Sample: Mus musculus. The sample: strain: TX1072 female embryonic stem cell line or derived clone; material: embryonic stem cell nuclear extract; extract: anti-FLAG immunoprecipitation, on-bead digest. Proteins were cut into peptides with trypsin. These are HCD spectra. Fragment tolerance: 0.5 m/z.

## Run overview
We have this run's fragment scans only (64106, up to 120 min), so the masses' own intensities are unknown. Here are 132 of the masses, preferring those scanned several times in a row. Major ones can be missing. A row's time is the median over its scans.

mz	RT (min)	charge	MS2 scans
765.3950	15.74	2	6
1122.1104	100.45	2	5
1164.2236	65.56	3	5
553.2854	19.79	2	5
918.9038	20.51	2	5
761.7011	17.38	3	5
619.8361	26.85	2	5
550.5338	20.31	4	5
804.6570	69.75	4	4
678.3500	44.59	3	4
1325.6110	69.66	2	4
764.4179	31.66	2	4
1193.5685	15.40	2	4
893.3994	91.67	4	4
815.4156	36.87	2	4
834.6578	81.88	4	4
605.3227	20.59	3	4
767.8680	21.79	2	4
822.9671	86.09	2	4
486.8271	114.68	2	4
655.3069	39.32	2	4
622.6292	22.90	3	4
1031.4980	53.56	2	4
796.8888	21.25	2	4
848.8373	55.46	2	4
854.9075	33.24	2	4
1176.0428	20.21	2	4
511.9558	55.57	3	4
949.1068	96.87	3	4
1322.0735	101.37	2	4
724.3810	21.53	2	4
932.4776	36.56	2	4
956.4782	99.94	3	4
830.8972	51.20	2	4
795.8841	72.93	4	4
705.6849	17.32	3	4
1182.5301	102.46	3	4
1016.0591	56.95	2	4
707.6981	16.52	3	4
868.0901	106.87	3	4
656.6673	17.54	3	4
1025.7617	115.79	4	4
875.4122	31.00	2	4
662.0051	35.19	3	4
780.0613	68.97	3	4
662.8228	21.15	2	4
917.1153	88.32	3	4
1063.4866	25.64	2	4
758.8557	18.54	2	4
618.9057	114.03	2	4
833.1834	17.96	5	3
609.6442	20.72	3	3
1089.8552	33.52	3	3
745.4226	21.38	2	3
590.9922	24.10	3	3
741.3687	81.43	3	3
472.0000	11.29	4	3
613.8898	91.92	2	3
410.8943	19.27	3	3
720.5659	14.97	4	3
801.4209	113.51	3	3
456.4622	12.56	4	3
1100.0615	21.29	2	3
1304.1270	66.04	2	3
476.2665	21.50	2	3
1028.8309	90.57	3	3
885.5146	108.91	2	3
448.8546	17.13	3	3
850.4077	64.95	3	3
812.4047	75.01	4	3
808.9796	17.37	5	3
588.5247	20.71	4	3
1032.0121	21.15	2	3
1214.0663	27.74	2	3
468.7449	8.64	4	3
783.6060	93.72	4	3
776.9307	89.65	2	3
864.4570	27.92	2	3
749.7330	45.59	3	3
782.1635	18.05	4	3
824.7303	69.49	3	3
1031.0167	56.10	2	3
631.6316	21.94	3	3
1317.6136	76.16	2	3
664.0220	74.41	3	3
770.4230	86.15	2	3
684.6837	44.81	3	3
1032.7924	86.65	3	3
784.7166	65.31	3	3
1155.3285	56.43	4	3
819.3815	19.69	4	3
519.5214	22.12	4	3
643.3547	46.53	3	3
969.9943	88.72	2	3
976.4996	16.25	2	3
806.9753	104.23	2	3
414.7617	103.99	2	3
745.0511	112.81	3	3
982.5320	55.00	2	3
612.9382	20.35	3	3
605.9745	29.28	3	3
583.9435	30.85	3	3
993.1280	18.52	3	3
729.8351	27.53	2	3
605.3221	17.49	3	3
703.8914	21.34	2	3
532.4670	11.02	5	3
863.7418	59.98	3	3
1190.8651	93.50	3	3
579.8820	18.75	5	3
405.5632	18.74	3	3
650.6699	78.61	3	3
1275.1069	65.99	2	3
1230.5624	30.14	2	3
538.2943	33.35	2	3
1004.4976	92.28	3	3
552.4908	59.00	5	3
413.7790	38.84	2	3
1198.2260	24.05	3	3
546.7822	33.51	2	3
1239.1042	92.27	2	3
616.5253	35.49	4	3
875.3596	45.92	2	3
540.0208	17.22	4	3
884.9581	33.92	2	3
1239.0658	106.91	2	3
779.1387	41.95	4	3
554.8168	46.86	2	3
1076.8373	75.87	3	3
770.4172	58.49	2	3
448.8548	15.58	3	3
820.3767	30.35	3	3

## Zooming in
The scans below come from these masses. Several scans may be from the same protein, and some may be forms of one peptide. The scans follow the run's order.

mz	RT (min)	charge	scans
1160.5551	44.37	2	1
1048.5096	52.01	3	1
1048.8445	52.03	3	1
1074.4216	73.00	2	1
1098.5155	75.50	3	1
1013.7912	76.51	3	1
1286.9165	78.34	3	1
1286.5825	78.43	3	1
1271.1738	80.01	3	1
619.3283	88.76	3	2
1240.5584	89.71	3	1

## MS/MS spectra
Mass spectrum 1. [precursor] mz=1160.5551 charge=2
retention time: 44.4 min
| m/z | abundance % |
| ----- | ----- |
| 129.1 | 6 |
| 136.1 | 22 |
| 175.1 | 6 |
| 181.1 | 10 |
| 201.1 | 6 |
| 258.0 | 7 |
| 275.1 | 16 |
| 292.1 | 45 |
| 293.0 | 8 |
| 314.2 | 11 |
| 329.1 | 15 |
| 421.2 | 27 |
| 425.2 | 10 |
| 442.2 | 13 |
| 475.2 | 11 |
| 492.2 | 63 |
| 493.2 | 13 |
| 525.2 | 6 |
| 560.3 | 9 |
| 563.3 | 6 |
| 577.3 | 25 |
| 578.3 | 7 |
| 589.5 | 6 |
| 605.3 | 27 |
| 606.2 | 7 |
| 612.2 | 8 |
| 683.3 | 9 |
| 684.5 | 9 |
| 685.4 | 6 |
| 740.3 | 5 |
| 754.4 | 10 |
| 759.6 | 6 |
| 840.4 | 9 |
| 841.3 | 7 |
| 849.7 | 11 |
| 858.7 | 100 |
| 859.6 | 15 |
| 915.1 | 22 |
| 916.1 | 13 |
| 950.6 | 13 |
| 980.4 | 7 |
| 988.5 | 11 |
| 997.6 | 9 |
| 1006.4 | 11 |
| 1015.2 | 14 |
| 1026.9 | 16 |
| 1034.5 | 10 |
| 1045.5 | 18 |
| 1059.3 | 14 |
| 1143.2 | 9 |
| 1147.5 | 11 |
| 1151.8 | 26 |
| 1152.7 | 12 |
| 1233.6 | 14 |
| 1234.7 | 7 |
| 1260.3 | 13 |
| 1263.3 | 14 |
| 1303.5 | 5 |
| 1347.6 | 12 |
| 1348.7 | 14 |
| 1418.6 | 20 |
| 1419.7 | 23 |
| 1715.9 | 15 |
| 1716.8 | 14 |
Labelled peaks: 525.2 (y5+), 612.2 (y6+ +S), 683.3 (y7+ +A), 754.4 (y8+ +A), 988.5 (y10+ +PH), 1045.5 (y11+ +G), 1233.6 (y13+ +ST), 1347.6 (y14+ +N), 1418.6 (y15+ +A), 759.6 (y16++ +V), 1715.9 (y18+ +PT), 858.7 (y18++), 915.1 (y19++ +L), 950.6 (y20++ +A), 1015.2 (y21++ +E), 292.1 (b2+ +YQ), 421.2 (b3+ +E), 492.2 (b4+ +A), 605.3 (b5+ +L), 129.1 (y1-H2O+), 201.1 (y2-NH3+), 258.0 (y3-NH3+), 475.2 (b4-NH3+), 577.3 (a5+), 275.1 (b2-NH3+ or y3+), 1151.8 (parent-H2O++), 493.2 (b4+ iso1), 606.2 (b5+ iso1), 1234.7 (y13+ iso1), 1716.8 (y18+ iso1)
Peptide: YQEALPTVANSTGPHAASCFGAK
Chance of being right: 0.99

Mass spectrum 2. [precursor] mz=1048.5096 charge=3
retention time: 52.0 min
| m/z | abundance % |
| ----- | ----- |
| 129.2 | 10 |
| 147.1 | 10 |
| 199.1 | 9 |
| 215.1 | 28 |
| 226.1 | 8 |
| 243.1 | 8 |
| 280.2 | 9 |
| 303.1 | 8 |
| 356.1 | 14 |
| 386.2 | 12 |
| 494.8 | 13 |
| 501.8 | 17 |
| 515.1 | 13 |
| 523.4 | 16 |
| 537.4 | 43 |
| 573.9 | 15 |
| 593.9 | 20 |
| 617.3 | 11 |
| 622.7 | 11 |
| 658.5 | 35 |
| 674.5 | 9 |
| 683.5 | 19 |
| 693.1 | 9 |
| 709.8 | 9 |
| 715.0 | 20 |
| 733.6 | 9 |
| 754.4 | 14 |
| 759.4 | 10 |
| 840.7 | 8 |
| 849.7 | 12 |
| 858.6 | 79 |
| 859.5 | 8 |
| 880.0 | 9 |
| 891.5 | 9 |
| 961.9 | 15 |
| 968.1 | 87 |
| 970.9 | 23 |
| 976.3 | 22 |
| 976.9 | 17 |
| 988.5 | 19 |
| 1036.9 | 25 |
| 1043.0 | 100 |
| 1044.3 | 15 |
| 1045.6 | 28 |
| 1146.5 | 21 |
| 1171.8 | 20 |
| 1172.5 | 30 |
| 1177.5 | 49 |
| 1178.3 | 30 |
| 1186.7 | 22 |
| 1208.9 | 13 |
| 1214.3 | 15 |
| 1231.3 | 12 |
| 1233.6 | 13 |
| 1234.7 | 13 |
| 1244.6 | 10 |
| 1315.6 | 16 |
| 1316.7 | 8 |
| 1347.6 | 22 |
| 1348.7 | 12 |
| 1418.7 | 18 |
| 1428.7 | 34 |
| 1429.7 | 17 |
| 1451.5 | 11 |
Compared with scan 1, this peptide measures about 823.41 Da heavier. Shared peaks include that scan's y8+, y10+, y11+, y13+, y14+, y15+, y16++ and y18++. Shifted by that mass: scan 1's b3+ to 1244.6 (b10+ here), b4+ to 1315.6 (b11+ here), b5+ to 1428.7 (b12+ here).
Labelled peaks: 147.1 (y1+ +K), 754.4 (y8+), 891.5 (y9+ +H), 988.5 (y10+ +P), 1045.6 (y11+ +G), 523.4 (y11++), 1146.5 (y12+ +T), 573.9 (y12++), 1233.6 (y13+ +S), 617.3 (y13++), 1347.6 (y14+ +N), 674.5 (y14++), 1418.7 (y15+ +A), 709.8 (y15++), 759.4 (y16++ +V), 858.6 (y18++ +PT), 1451.5 (y28++), 968.1 (y28+++), 243.1 (b2+ +EI), 1244.6 (b10+), 1315.6 (b11+ +A), 658.5 (b11++), 1428.7 (b12+ +L), 715.0 (b12++), 1231.3 (b23++), 226.1 (b2-NH3+), 1186.7 (b22-H2O++), 215.1 (a2+), 1234.7 (y13+ iso1), 1316.7 (b11+ iso1), 1348.7 (y14+ iso1), 1429.7 (b12+ iso1)
Peptide: EIPQAERYQEALPTVANSTGPHAASCFGAK
Chance of being right: 0.99

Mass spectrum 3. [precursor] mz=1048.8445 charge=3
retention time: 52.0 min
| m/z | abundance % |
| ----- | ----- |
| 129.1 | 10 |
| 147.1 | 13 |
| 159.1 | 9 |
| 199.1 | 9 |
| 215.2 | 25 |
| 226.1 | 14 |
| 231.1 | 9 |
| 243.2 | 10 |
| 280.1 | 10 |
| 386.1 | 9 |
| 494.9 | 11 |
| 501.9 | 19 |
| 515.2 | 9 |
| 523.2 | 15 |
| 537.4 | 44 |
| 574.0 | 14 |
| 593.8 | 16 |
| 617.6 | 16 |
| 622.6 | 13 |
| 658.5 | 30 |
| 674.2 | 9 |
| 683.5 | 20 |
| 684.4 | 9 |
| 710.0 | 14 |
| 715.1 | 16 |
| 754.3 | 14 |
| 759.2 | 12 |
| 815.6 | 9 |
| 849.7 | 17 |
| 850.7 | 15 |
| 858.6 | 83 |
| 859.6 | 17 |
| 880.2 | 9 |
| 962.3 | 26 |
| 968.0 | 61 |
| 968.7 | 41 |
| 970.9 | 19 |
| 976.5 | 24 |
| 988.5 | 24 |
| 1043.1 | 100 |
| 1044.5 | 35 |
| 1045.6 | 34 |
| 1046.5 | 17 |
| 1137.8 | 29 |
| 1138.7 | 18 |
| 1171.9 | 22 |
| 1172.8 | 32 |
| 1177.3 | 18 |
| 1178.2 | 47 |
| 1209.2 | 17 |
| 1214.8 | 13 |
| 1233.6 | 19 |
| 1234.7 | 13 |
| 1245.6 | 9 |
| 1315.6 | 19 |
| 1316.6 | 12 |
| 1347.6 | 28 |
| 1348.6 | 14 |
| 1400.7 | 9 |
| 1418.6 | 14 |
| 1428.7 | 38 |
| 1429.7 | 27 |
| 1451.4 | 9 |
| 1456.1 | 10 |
Labelled peaks: 147.1 (y1+ +K), 683.5 (y7+), 754.3 (y8+ +A), 988.5 (y10+ +PH), 523.2 (y11++ +G), 574.0 (y12++ +T), 1233.6 (y13+ +S), 617.6 (y13++), 1347.6 (y14+ +N), 1418.6 (y15+ +A), 710.0 (y15++), 858.6 (y18++ +PTV), 1451.4 (y28++), 968.0 (y28+++), 243.2 (b2+ +EI), 1315.6 (b11+), 658.5 (b11++), 1428.7 (b12+ +L), 715.1 (b12++), 129.1 (y1-H2O+), 215.2 (a2+), 684.4 (y7+ iso1), 1234.7 (y13+ iso1), 1316.6 (b11+ iso1), 1348.6 (y14+ iso1), 1429.7 (b12+ iso1)
Peptide: EIPQAERYQEALPTVANSTGPHAASCFGAK with an M+1 precursor
Chance of being right: 0.85

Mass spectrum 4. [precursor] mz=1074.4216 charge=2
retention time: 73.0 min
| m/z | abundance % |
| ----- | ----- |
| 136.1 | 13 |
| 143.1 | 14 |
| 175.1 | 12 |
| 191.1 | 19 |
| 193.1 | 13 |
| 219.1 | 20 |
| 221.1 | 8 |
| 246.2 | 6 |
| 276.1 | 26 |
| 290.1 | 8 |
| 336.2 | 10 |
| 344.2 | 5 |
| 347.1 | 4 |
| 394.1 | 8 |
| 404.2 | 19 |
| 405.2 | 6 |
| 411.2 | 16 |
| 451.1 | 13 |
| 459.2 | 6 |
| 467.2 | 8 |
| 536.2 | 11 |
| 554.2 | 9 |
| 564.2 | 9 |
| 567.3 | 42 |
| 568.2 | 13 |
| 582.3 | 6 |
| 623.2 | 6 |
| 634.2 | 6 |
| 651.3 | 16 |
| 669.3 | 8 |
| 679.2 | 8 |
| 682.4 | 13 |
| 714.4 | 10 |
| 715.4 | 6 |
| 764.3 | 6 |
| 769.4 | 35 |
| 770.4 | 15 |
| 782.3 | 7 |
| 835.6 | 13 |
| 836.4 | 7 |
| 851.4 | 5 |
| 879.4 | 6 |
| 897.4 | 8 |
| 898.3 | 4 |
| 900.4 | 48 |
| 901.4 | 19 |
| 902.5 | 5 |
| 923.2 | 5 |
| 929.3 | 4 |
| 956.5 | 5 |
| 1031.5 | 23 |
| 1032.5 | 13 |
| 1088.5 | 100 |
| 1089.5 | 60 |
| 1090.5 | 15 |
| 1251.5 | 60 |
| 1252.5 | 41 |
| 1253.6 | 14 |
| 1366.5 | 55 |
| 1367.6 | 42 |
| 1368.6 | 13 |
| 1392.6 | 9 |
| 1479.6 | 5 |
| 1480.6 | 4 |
Labelled peaks: 175.1 (y1+ +R), 246.2 (y2+ +A), 347.1 (y3+ +T), 404.2 (y4+ +G), 567.3 (y5+ +Y), 682.4 (y6+ +D), 769.4 (y7+ +S), 900.4 (y8+ +M), 1031.5 (y9+ +M), 1088.5 (y10+ +G), 1251.5 (y11+ +Y), 1366.5 (y12+ +D), 1479.6 (y13+ +L), 219.1 (b2+ +SM), 276.1 (b3+ +G), 554.2 (b5+ +YD), 669.3 (b6+ +D), 782.3 (b7+ +L), 897.4 (b8+ +D), 956.5 (y17-H2O++), 536.2 (b5-H2O+), 651.3 (b6-H2O+), 764.3 (b7-H2O+), 879.4 (b8-H2O+), 191.1 (a2+), 411.2 (a4+), 136.1 (Imm-Y), 405.2 (y4+ iso1), 568.2 (y5+ iso1), 770.4 (y7+ iso1), 898.3 (b8+ iso1), 901.4 (y8+ iso1), 1032.5 (y9+ iso1), 1089.5 (y10+ iso1), 1252.5 (y11+ iso1), 1367.6 (y12+ iso1), 1480.6 (y13+ iso1)
Peptide: SMGYDDLDYGMMSDYGTAR
Chance of being right: 0.99

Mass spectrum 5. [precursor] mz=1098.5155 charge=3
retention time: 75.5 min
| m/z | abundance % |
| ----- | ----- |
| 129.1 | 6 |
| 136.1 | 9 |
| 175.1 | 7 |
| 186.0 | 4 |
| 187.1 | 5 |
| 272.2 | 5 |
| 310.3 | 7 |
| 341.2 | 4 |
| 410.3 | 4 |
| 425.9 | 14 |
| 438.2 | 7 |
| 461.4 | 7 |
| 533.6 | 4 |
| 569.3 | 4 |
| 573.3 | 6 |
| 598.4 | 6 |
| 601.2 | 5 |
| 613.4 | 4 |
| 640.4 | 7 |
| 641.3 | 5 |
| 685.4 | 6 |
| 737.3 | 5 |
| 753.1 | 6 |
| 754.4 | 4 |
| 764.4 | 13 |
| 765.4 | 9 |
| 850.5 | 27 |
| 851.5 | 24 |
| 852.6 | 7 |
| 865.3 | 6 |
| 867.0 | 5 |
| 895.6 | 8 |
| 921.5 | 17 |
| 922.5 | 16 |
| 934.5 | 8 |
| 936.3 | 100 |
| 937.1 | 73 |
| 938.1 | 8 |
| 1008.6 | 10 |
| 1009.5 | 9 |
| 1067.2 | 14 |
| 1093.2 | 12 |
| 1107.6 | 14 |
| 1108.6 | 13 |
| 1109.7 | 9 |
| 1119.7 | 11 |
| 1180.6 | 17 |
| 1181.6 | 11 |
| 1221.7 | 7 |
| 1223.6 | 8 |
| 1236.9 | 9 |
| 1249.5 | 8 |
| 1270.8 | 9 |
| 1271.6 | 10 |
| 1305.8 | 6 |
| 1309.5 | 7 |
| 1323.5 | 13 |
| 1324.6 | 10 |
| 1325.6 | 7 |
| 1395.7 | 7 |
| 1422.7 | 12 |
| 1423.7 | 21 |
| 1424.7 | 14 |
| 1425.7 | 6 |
Labelled peaks: 175.1 (y1+ +R), 569.3 (y4+ +QHE), 640.4 (y5+ +A), 850.5 (y7+ +PL), 425.9 (y7++), 921.5 (y8+ +A), 461.4 (y8++), 1107.6 (y9+ +W), 936.3 (y15++), 764.4 (b6+), 895.6 (b7+ +M), 1323.5 (b11+), 1422.7 (b12+ +V), 1270.8 (b21++), 1008.6 (b8+ or y25+++), 136.1 (Imm-Y), 1324.6 (b11+ iso1)
Peptide: LRSYEDMIGEEVPPDQYYWAPLAQHER with an M+1 precursor
Chance of being right: 0.70
Competing matches: LRSYEDMIGEEVPPDQ(deam)YYWAPLAQHER [0.05]; LRSYEDMIGEEVPPDQYYWAPLAQ(deam)HER [0.05]

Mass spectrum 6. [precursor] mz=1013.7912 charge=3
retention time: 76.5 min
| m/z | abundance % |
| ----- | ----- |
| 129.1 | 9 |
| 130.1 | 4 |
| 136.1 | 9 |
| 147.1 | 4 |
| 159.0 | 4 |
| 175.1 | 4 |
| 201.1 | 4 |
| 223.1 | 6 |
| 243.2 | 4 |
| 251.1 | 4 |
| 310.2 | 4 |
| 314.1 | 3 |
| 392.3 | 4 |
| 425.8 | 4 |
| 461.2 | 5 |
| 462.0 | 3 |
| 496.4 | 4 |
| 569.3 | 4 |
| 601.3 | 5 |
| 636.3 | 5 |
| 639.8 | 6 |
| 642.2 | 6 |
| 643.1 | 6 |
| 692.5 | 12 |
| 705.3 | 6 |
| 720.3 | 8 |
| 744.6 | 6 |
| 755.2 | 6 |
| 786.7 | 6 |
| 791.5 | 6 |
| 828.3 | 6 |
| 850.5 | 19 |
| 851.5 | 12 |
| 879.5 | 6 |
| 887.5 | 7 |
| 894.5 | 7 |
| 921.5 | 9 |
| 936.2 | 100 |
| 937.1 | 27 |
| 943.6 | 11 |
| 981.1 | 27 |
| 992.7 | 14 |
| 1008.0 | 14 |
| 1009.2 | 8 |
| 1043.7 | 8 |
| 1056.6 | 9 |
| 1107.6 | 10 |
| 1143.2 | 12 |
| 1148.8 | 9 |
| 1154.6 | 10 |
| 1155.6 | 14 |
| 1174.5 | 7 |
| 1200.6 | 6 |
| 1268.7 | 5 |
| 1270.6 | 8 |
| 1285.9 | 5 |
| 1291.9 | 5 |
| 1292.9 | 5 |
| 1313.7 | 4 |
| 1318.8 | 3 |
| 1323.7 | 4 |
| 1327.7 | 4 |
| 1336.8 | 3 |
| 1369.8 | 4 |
Labelled peaks: 175.1 (y1+ +R), 569.3 (y4+ +QHE), 850.5 (y7+ +PLA), 425.8 (y7++), 921.5 (y8+ +A), 1107.6 (y9+ +W), 1270.6 (y10+ +Y), 936.2 (y15++), 1143.2 (y19++), 251.1 (b2+ +SY), 642.2 (b5+ +EDM(ox)), 755.2 (b6+ +I), 1200.6 (b20++), 223.1 (a2+), 1008.0 (parent-H2O+++), 136.1 (Imm-Y), 159.0 (Imm-W), 851.5 (y7+ iso1)
Peptide: SYEDM(ox)IGEEVPPDQYYWAPLAQHER
Chance of being right: 0.90

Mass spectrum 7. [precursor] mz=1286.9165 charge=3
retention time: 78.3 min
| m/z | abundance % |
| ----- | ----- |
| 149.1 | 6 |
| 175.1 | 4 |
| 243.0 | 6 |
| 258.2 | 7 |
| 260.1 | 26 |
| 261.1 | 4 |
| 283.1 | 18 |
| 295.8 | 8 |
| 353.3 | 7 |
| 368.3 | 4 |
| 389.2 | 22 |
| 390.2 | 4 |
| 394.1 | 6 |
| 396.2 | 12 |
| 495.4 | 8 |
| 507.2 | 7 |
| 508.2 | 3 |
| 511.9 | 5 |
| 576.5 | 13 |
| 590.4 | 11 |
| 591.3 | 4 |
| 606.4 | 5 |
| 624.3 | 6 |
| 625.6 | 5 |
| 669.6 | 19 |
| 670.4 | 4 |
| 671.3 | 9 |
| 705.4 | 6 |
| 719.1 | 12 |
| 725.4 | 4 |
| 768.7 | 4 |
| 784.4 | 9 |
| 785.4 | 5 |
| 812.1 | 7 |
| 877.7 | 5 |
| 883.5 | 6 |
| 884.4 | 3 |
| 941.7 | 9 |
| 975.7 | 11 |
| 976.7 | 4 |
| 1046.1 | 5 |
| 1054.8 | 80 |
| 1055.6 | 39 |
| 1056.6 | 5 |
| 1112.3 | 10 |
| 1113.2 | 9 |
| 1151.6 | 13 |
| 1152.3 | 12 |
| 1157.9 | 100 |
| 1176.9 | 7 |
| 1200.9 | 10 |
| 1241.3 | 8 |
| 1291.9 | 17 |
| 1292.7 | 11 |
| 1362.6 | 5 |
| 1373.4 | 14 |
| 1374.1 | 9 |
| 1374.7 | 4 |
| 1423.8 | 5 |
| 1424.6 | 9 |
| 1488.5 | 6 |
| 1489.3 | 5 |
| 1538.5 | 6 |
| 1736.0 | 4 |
Labelled peaks: 175.1 (y1+ +R), 590.4 (y5+), 295.8 (y5++), 705.4 (y6+ +D), 353.3 (y6++), 511.9 (y9++ +TTD), 1151.6 (y10+ +E), 576.5 (y10++), 669.6 (y12++ +SV), 719.1 (y13++ +V), 812.1 (y15++ +SV), 877.7 (y16++ +M), 941.7 (y18++ +GA), 1054.8 (y20++ +PE), 1112.3 (y21++ +D), 1176.9 (y22++ +E), 1241.3 (y23++ +E), 1291.9 (y24++ +T), 1373.4 (y25++ +Y), 1423.8 (y26++ +T), 1488.5 (y27++ +E), 260.1 (b2+ +MQ), 389.2 (b3+ +E), 671.3 (b6+ +PGQ), 784.4 (b7+ +I), 883.5 (b8+ +V), 243.0 (b2-NH3+), 390.2 (b3+ iso1), 591.3 (y5+ iso1), 785.4 (b7+ iso1), 884.4 (b8+ iso1)
Peptide: MQEPGQIVETYTEEDPEGAMSVVSVETTDDGTTRR with an M+1 precursor
Chance of being right: 0.85

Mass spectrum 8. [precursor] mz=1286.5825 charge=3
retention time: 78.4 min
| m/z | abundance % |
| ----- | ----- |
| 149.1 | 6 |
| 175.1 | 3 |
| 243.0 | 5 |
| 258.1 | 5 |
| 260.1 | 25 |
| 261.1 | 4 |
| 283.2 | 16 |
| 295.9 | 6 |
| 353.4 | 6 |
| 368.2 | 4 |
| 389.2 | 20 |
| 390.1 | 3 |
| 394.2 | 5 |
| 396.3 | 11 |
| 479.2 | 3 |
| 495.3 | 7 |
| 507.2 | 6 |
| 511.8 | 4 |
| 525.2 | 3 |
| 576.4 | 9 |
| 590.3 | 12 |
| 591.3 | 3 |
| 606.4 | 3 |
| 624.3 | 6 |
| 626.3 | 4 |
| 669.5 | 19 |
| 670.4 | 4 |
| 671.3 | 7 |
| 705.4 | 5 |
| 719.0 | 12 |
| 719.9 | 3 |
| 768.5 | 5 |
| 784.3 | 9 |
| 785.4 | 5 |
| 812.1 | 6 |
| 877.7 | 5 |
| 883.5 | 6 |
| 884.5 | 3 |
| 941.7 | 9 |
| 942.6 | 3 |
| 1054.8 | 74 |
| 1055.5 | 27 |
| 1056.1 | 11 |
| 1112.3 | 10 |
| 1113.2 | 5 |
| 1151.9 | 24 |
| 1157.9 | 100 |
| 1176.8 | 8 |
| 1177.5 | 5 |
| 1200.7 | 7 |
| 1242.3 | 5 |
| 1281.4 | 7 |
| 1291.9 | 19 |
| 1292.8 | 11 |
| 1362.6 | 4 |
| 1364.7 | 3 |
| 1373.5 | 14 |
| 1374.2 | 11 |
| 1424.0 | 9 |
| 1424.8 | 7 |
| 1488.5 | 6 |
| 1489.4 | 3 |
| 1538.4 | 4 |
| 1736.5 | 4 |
Labelled peaks: 175.1 (y1+ +R), 590.3 (y5+), 295.9 (y5++), 705.4 (y6+ +D), 353.4 (y6++), 511.8 (y9++ +TTD), 576.4 (y10++ +E), 669.5 (y12++ +SV), 719.0 (y13++ +V), 768.5 (y14++ +V), 812.1 (y15++ +S), 877.7 (y16++ +M), 941.7 (y18++ +GA), 1054.8 (y20++ +PE), 1112.3 (y21++ +D), 1176.8 (y22++ +E), 1291.9 (y24++ +TE), 1373.5 (y25++ +Y), 1424.0 (y26++ +T), 260.1 (b2+ +MQ), 389.2 (b3+ +E), 671.3 (b6+ +PGQ), 784.3 (b7+ +I), 883.5 (b8+ +V), 243.0 (b2-NH3+), 525.2 (b5-H2O+), 390.1 (b3+ iso1), 591.3 (y5+ iso1), 785.4 (b7+ iso1), 884.5 (b8+ iso1)
Peptide: MQEPGQIVETYTEEDPEGAMSVVSVETTDDGTTRR
Chance of being right: 0.99

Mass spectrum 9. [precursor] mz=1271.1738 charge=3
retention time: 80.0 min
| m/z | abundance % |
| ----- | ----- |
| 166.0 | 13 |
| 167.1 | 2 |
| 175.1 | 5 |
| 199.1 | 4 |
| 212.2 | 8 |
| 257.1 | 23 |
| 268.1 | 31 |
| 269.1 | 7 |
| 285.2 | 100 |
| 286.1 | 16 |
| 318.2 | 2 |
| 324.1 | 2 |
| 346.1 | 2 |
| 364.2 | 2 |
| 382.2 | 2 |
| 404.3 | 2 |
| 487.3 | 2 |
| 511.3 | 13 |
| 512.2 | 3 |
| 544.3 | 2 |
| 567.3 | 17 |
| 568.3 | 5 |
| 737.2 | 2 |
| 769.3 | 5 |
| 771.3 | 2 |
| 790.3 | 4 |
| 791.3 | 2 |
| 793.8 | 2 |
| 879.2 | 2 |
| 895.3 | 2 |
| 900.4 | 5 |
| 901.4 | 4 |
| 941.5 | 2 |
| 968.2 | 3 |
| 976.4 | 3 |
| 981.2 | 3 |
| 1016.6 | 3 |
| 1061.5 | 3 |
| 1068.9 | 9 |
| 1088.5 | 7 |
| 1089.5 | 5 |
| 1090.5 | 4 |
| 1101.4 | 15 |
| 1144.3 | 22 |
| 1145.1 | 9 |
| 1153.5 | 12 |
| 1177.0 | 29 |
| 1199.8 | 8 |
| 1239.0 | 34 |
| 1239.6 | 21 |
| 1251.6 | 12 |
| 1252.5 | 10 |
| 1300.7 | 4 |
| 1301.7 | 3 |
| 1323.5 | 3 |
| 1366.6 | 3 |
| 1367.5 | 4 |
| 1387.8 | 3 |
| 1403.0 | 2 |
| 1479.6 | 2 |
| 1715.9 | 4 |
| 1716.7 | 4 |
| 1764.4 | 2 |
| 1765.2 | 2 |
Labelled peaks: 175.1 (y1+ +R), 404.3 (y4+ +GTA), 567.3 (y5+ +Y), 769.3 (y7+ +SD), 900.4 (y8+ +M), 1088.5 (y10+ +GM), 1251.6 (y11+ +Y), 1366.6 (y12+ +D), 1479.6 (y13+ +L), 1068.9 (y27+++), 1715.9 (y29++ +EP), 1144.3 (y29+++), 285.2 (b2+ +FH), 382.2 (b3+ +P), 511.3 (b4+ +E), 771.3 (b6+ +PY), 941.5 (b8+ +GL), 1300.7 (b11+ +EDD), 364.2 (b3-H2O+), 257.1 (a2+), 512.2 (b4+ iso1), 568.3 (y5+ iso1), 1089.5 (y10+ iso1), 1252.5 (y11+ iso1), 1301.7 (b11+ iso1)
Peptide: FHPEPYGLEDDQRSMGY(ph)DDLDYGMMSDYGTAR
Chance of being right: 0.45
Competing matches: FHPEPYGLEDDQRS(ph)MGYDDLDYGMMSDYGTAR [0.45]

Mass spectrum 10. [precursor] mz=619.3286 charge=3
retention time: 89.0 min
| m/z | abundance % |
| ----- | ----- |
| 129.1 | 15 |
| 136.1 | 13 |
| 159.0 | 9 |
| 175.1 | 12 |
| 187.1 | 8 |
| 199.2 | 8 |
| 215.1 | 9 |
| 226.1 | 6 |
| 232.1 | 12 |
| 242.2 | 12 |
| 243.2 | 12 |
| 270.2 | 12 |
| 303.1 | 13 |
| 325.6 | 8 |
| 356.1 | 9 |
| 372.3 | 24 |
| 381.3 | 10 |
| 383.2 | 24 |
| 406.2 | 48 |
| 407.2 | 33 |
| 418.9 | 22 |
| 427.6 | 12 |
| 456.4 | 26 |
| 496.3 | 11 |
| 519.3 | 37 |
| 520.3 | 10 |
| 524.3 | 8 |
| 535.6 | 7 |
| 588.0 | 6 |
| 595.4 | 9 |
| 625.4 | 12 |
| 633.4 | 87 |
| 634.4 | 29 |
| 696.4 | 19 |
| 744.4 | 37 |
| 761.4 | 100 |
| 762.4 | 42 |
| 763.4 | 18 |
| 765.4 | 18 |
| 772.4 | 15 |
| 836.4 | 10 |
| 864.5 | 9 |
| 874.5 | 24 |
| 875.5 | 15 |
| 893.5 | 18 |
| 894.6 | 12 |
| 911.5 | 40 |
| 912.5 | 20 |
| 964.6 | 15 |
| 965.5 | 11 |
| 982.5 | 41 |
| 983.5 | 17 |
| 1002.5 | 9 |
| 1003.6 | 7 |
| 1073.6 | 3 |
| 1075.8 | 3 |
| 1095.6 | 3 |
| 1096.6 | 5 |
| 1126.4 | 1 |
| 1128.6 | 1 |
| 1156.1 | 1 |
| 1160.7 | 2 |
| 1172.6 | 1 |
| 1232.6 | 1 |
Labelled peaks: 175.1 (y1+ +R), 232.1 (y2+ +G), 303.1 (y3+ +A), 406.2 (y4+ +C), 519.3 (y5+ +L), 633.4 (y6+ +N), 761.4 (y7+ +Q), 381.3 (y7++), 874.5 (y8+ +I), 1002.5 (y10+ +GA), 1073.6 (y11+ +A), 1160.7 (y12+ +S), 199.2 (b2+ +TP), 270.2 (b3+ +A), 383.2 (b4+ +I), 496.3 (b5+ +L), 625.4 (b6+ +E), 696.4 (b7+ +A), 911.5 (b10+ +SAG), 456.4 (b10++), 982.5 (b11+ +A), 1095.6 (b12+ +I), 215.1 (y2-NH3+), 744.4 (y7-NH3+), 765.4 (b8-H2O+), 418.9 (b9-H2O++), 893.5 (b10-H2O+), 242.2 (a3+), 520.3 (y5+ iso1), 634.4 (y6+ iso1), 762.4 (y7+ iso1), 875.5 (y8+ iso1), 894.6 (b10-H2O+ iso1), 912.5 (b10+ iso1), 983.5 (b11+ iso1), 1003.6 (y10+ iso1)
Peptide: TPAILEASAGAIQNLCAGR
Chance of being right: 0.99

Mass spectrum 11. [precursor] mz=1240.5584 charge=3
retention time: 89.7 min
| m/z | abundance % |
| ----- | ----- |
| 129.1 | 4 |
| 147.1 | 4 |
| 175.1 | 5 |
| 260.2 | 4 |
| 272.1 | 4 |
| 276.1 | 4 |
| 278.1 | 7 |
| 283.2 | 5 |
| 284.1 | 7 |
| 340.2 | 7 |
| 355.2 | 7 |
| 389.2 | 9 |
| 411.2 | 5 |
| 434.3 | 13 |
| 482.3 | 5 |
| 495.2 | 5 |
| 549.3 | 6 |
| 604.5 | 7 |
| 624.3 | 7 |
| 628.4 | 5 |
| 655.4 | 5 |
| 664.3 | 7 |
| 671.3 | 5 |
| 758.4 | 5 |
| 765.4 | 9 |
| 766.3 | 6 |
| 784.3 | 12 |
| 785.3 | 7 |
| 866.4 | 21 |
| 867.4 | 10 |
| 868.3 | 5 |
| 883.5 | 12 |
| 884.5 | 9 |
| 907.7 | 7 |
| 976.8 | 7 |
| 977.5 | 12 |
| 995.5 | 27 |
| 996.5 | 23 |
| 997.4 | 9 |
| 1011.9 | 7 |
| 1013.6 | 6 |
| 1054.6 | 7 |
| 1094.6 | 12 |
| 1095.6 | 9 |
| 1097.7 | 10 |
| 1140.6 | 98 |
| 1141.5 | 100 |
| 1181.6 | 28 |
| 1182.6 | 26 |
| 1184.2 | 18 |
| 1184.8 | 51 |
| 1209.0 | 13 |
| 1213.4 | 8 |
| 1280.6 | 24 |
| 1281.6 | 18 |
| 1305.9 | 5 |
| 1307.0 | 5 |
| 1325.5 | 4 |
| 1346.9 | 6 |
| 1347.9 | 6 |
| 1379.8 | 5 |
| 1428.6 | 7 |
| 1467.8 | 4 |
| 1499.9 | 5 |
Labelled peaks: 175.1 (y1+ +R), 276.1 (y2+ +T), 434.3 (y4+ +GT), 549.3 (y5+ +D), 664.3 (y6+ +D), 765.4 (y7+ +T), 866.4 (y8+ +T), 995.5 (y9+ +E), 1094.6 (y10+ +V), 1181.6 (y11+ +S), 1280.6 (y12+ +V), 1379.8 (y13+ +V), 1467.8 (y27++), 260.2 (b2+ +MQ), 389.2 (b3+ +E), 671.3 (b6+ +PGQ), 784.3 (b7+ +I), 883.5 (b8+ +V), 977.5 (y9-H2O+), 1097.7 (y21-H2O++), 785.3 (b7+ iso1), 867.4 (y8+ iso1), 1182.6 (y11+ iso1), 1281.6 (y12+ iso1)
Peptide: MQEPGQIVETYTEEDPEGAM(ox)SVVSVETTDDGTTR with an M+2 precursor
Chance of being right: 0.90

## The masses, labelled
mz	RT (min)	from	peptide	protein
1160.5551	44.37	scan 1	YQEALPTVANSTGPHAASCFGAK	Ctnnd1
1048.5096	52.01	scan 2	EIPQAERYQEALPTVANSTGPHAASCFGAK	Ctnnd1
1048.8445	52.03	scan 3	EIPQAERYQEALPTVANSTGPHAASCFGAK with an M+1 precursor	Ctnnd1
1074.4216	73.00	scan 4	SMGYDDLDYGMMSDYGTAR	Ctnnd1
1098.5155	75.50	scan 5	LRSYEDMIGEEVPPDQYYWAPLAQHER with an M+1 precursor (modification uncertain)	Ctnnd1
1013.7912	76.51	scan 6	SYEDM(ox)IGEEVPPDQYYWAPLAQHER	Ctnnd1
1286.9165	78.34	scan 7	MQEPGQIVETYTEEDPEGAMSVVSVETTDDGTTRR with an M+1 precursor	Ctnnd1
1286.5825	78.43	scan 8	MQEPGQIVETYTEEDPEGAMSVVSVETTDDGTTRR	Ctnnd1
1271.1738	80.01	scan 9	FHPEPYGLEDDQRSMGY(ph)DDLDYGMMSDYGTAR (site uncertain)	Ctnnd1
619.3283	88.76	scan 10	TPAILEASAGAIQNLCAGR	Ctnnd1
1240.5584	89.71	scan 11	MQEPGQIVETYTEEDPEGAM(ox)SVVSVETTDDGTTR with an M+2 precursor	Ctnnd1

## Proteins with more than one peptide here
- Scans 1, 2, 3, 4, 5, 6, 7, 8, 9, 10 and 11: 9 peptides of Catenin delta-1 (Ctnnd1, P30999). These scans cover residues 102-136, 275-306, 318-344, 593-622 and 677-695 of its 938 residues.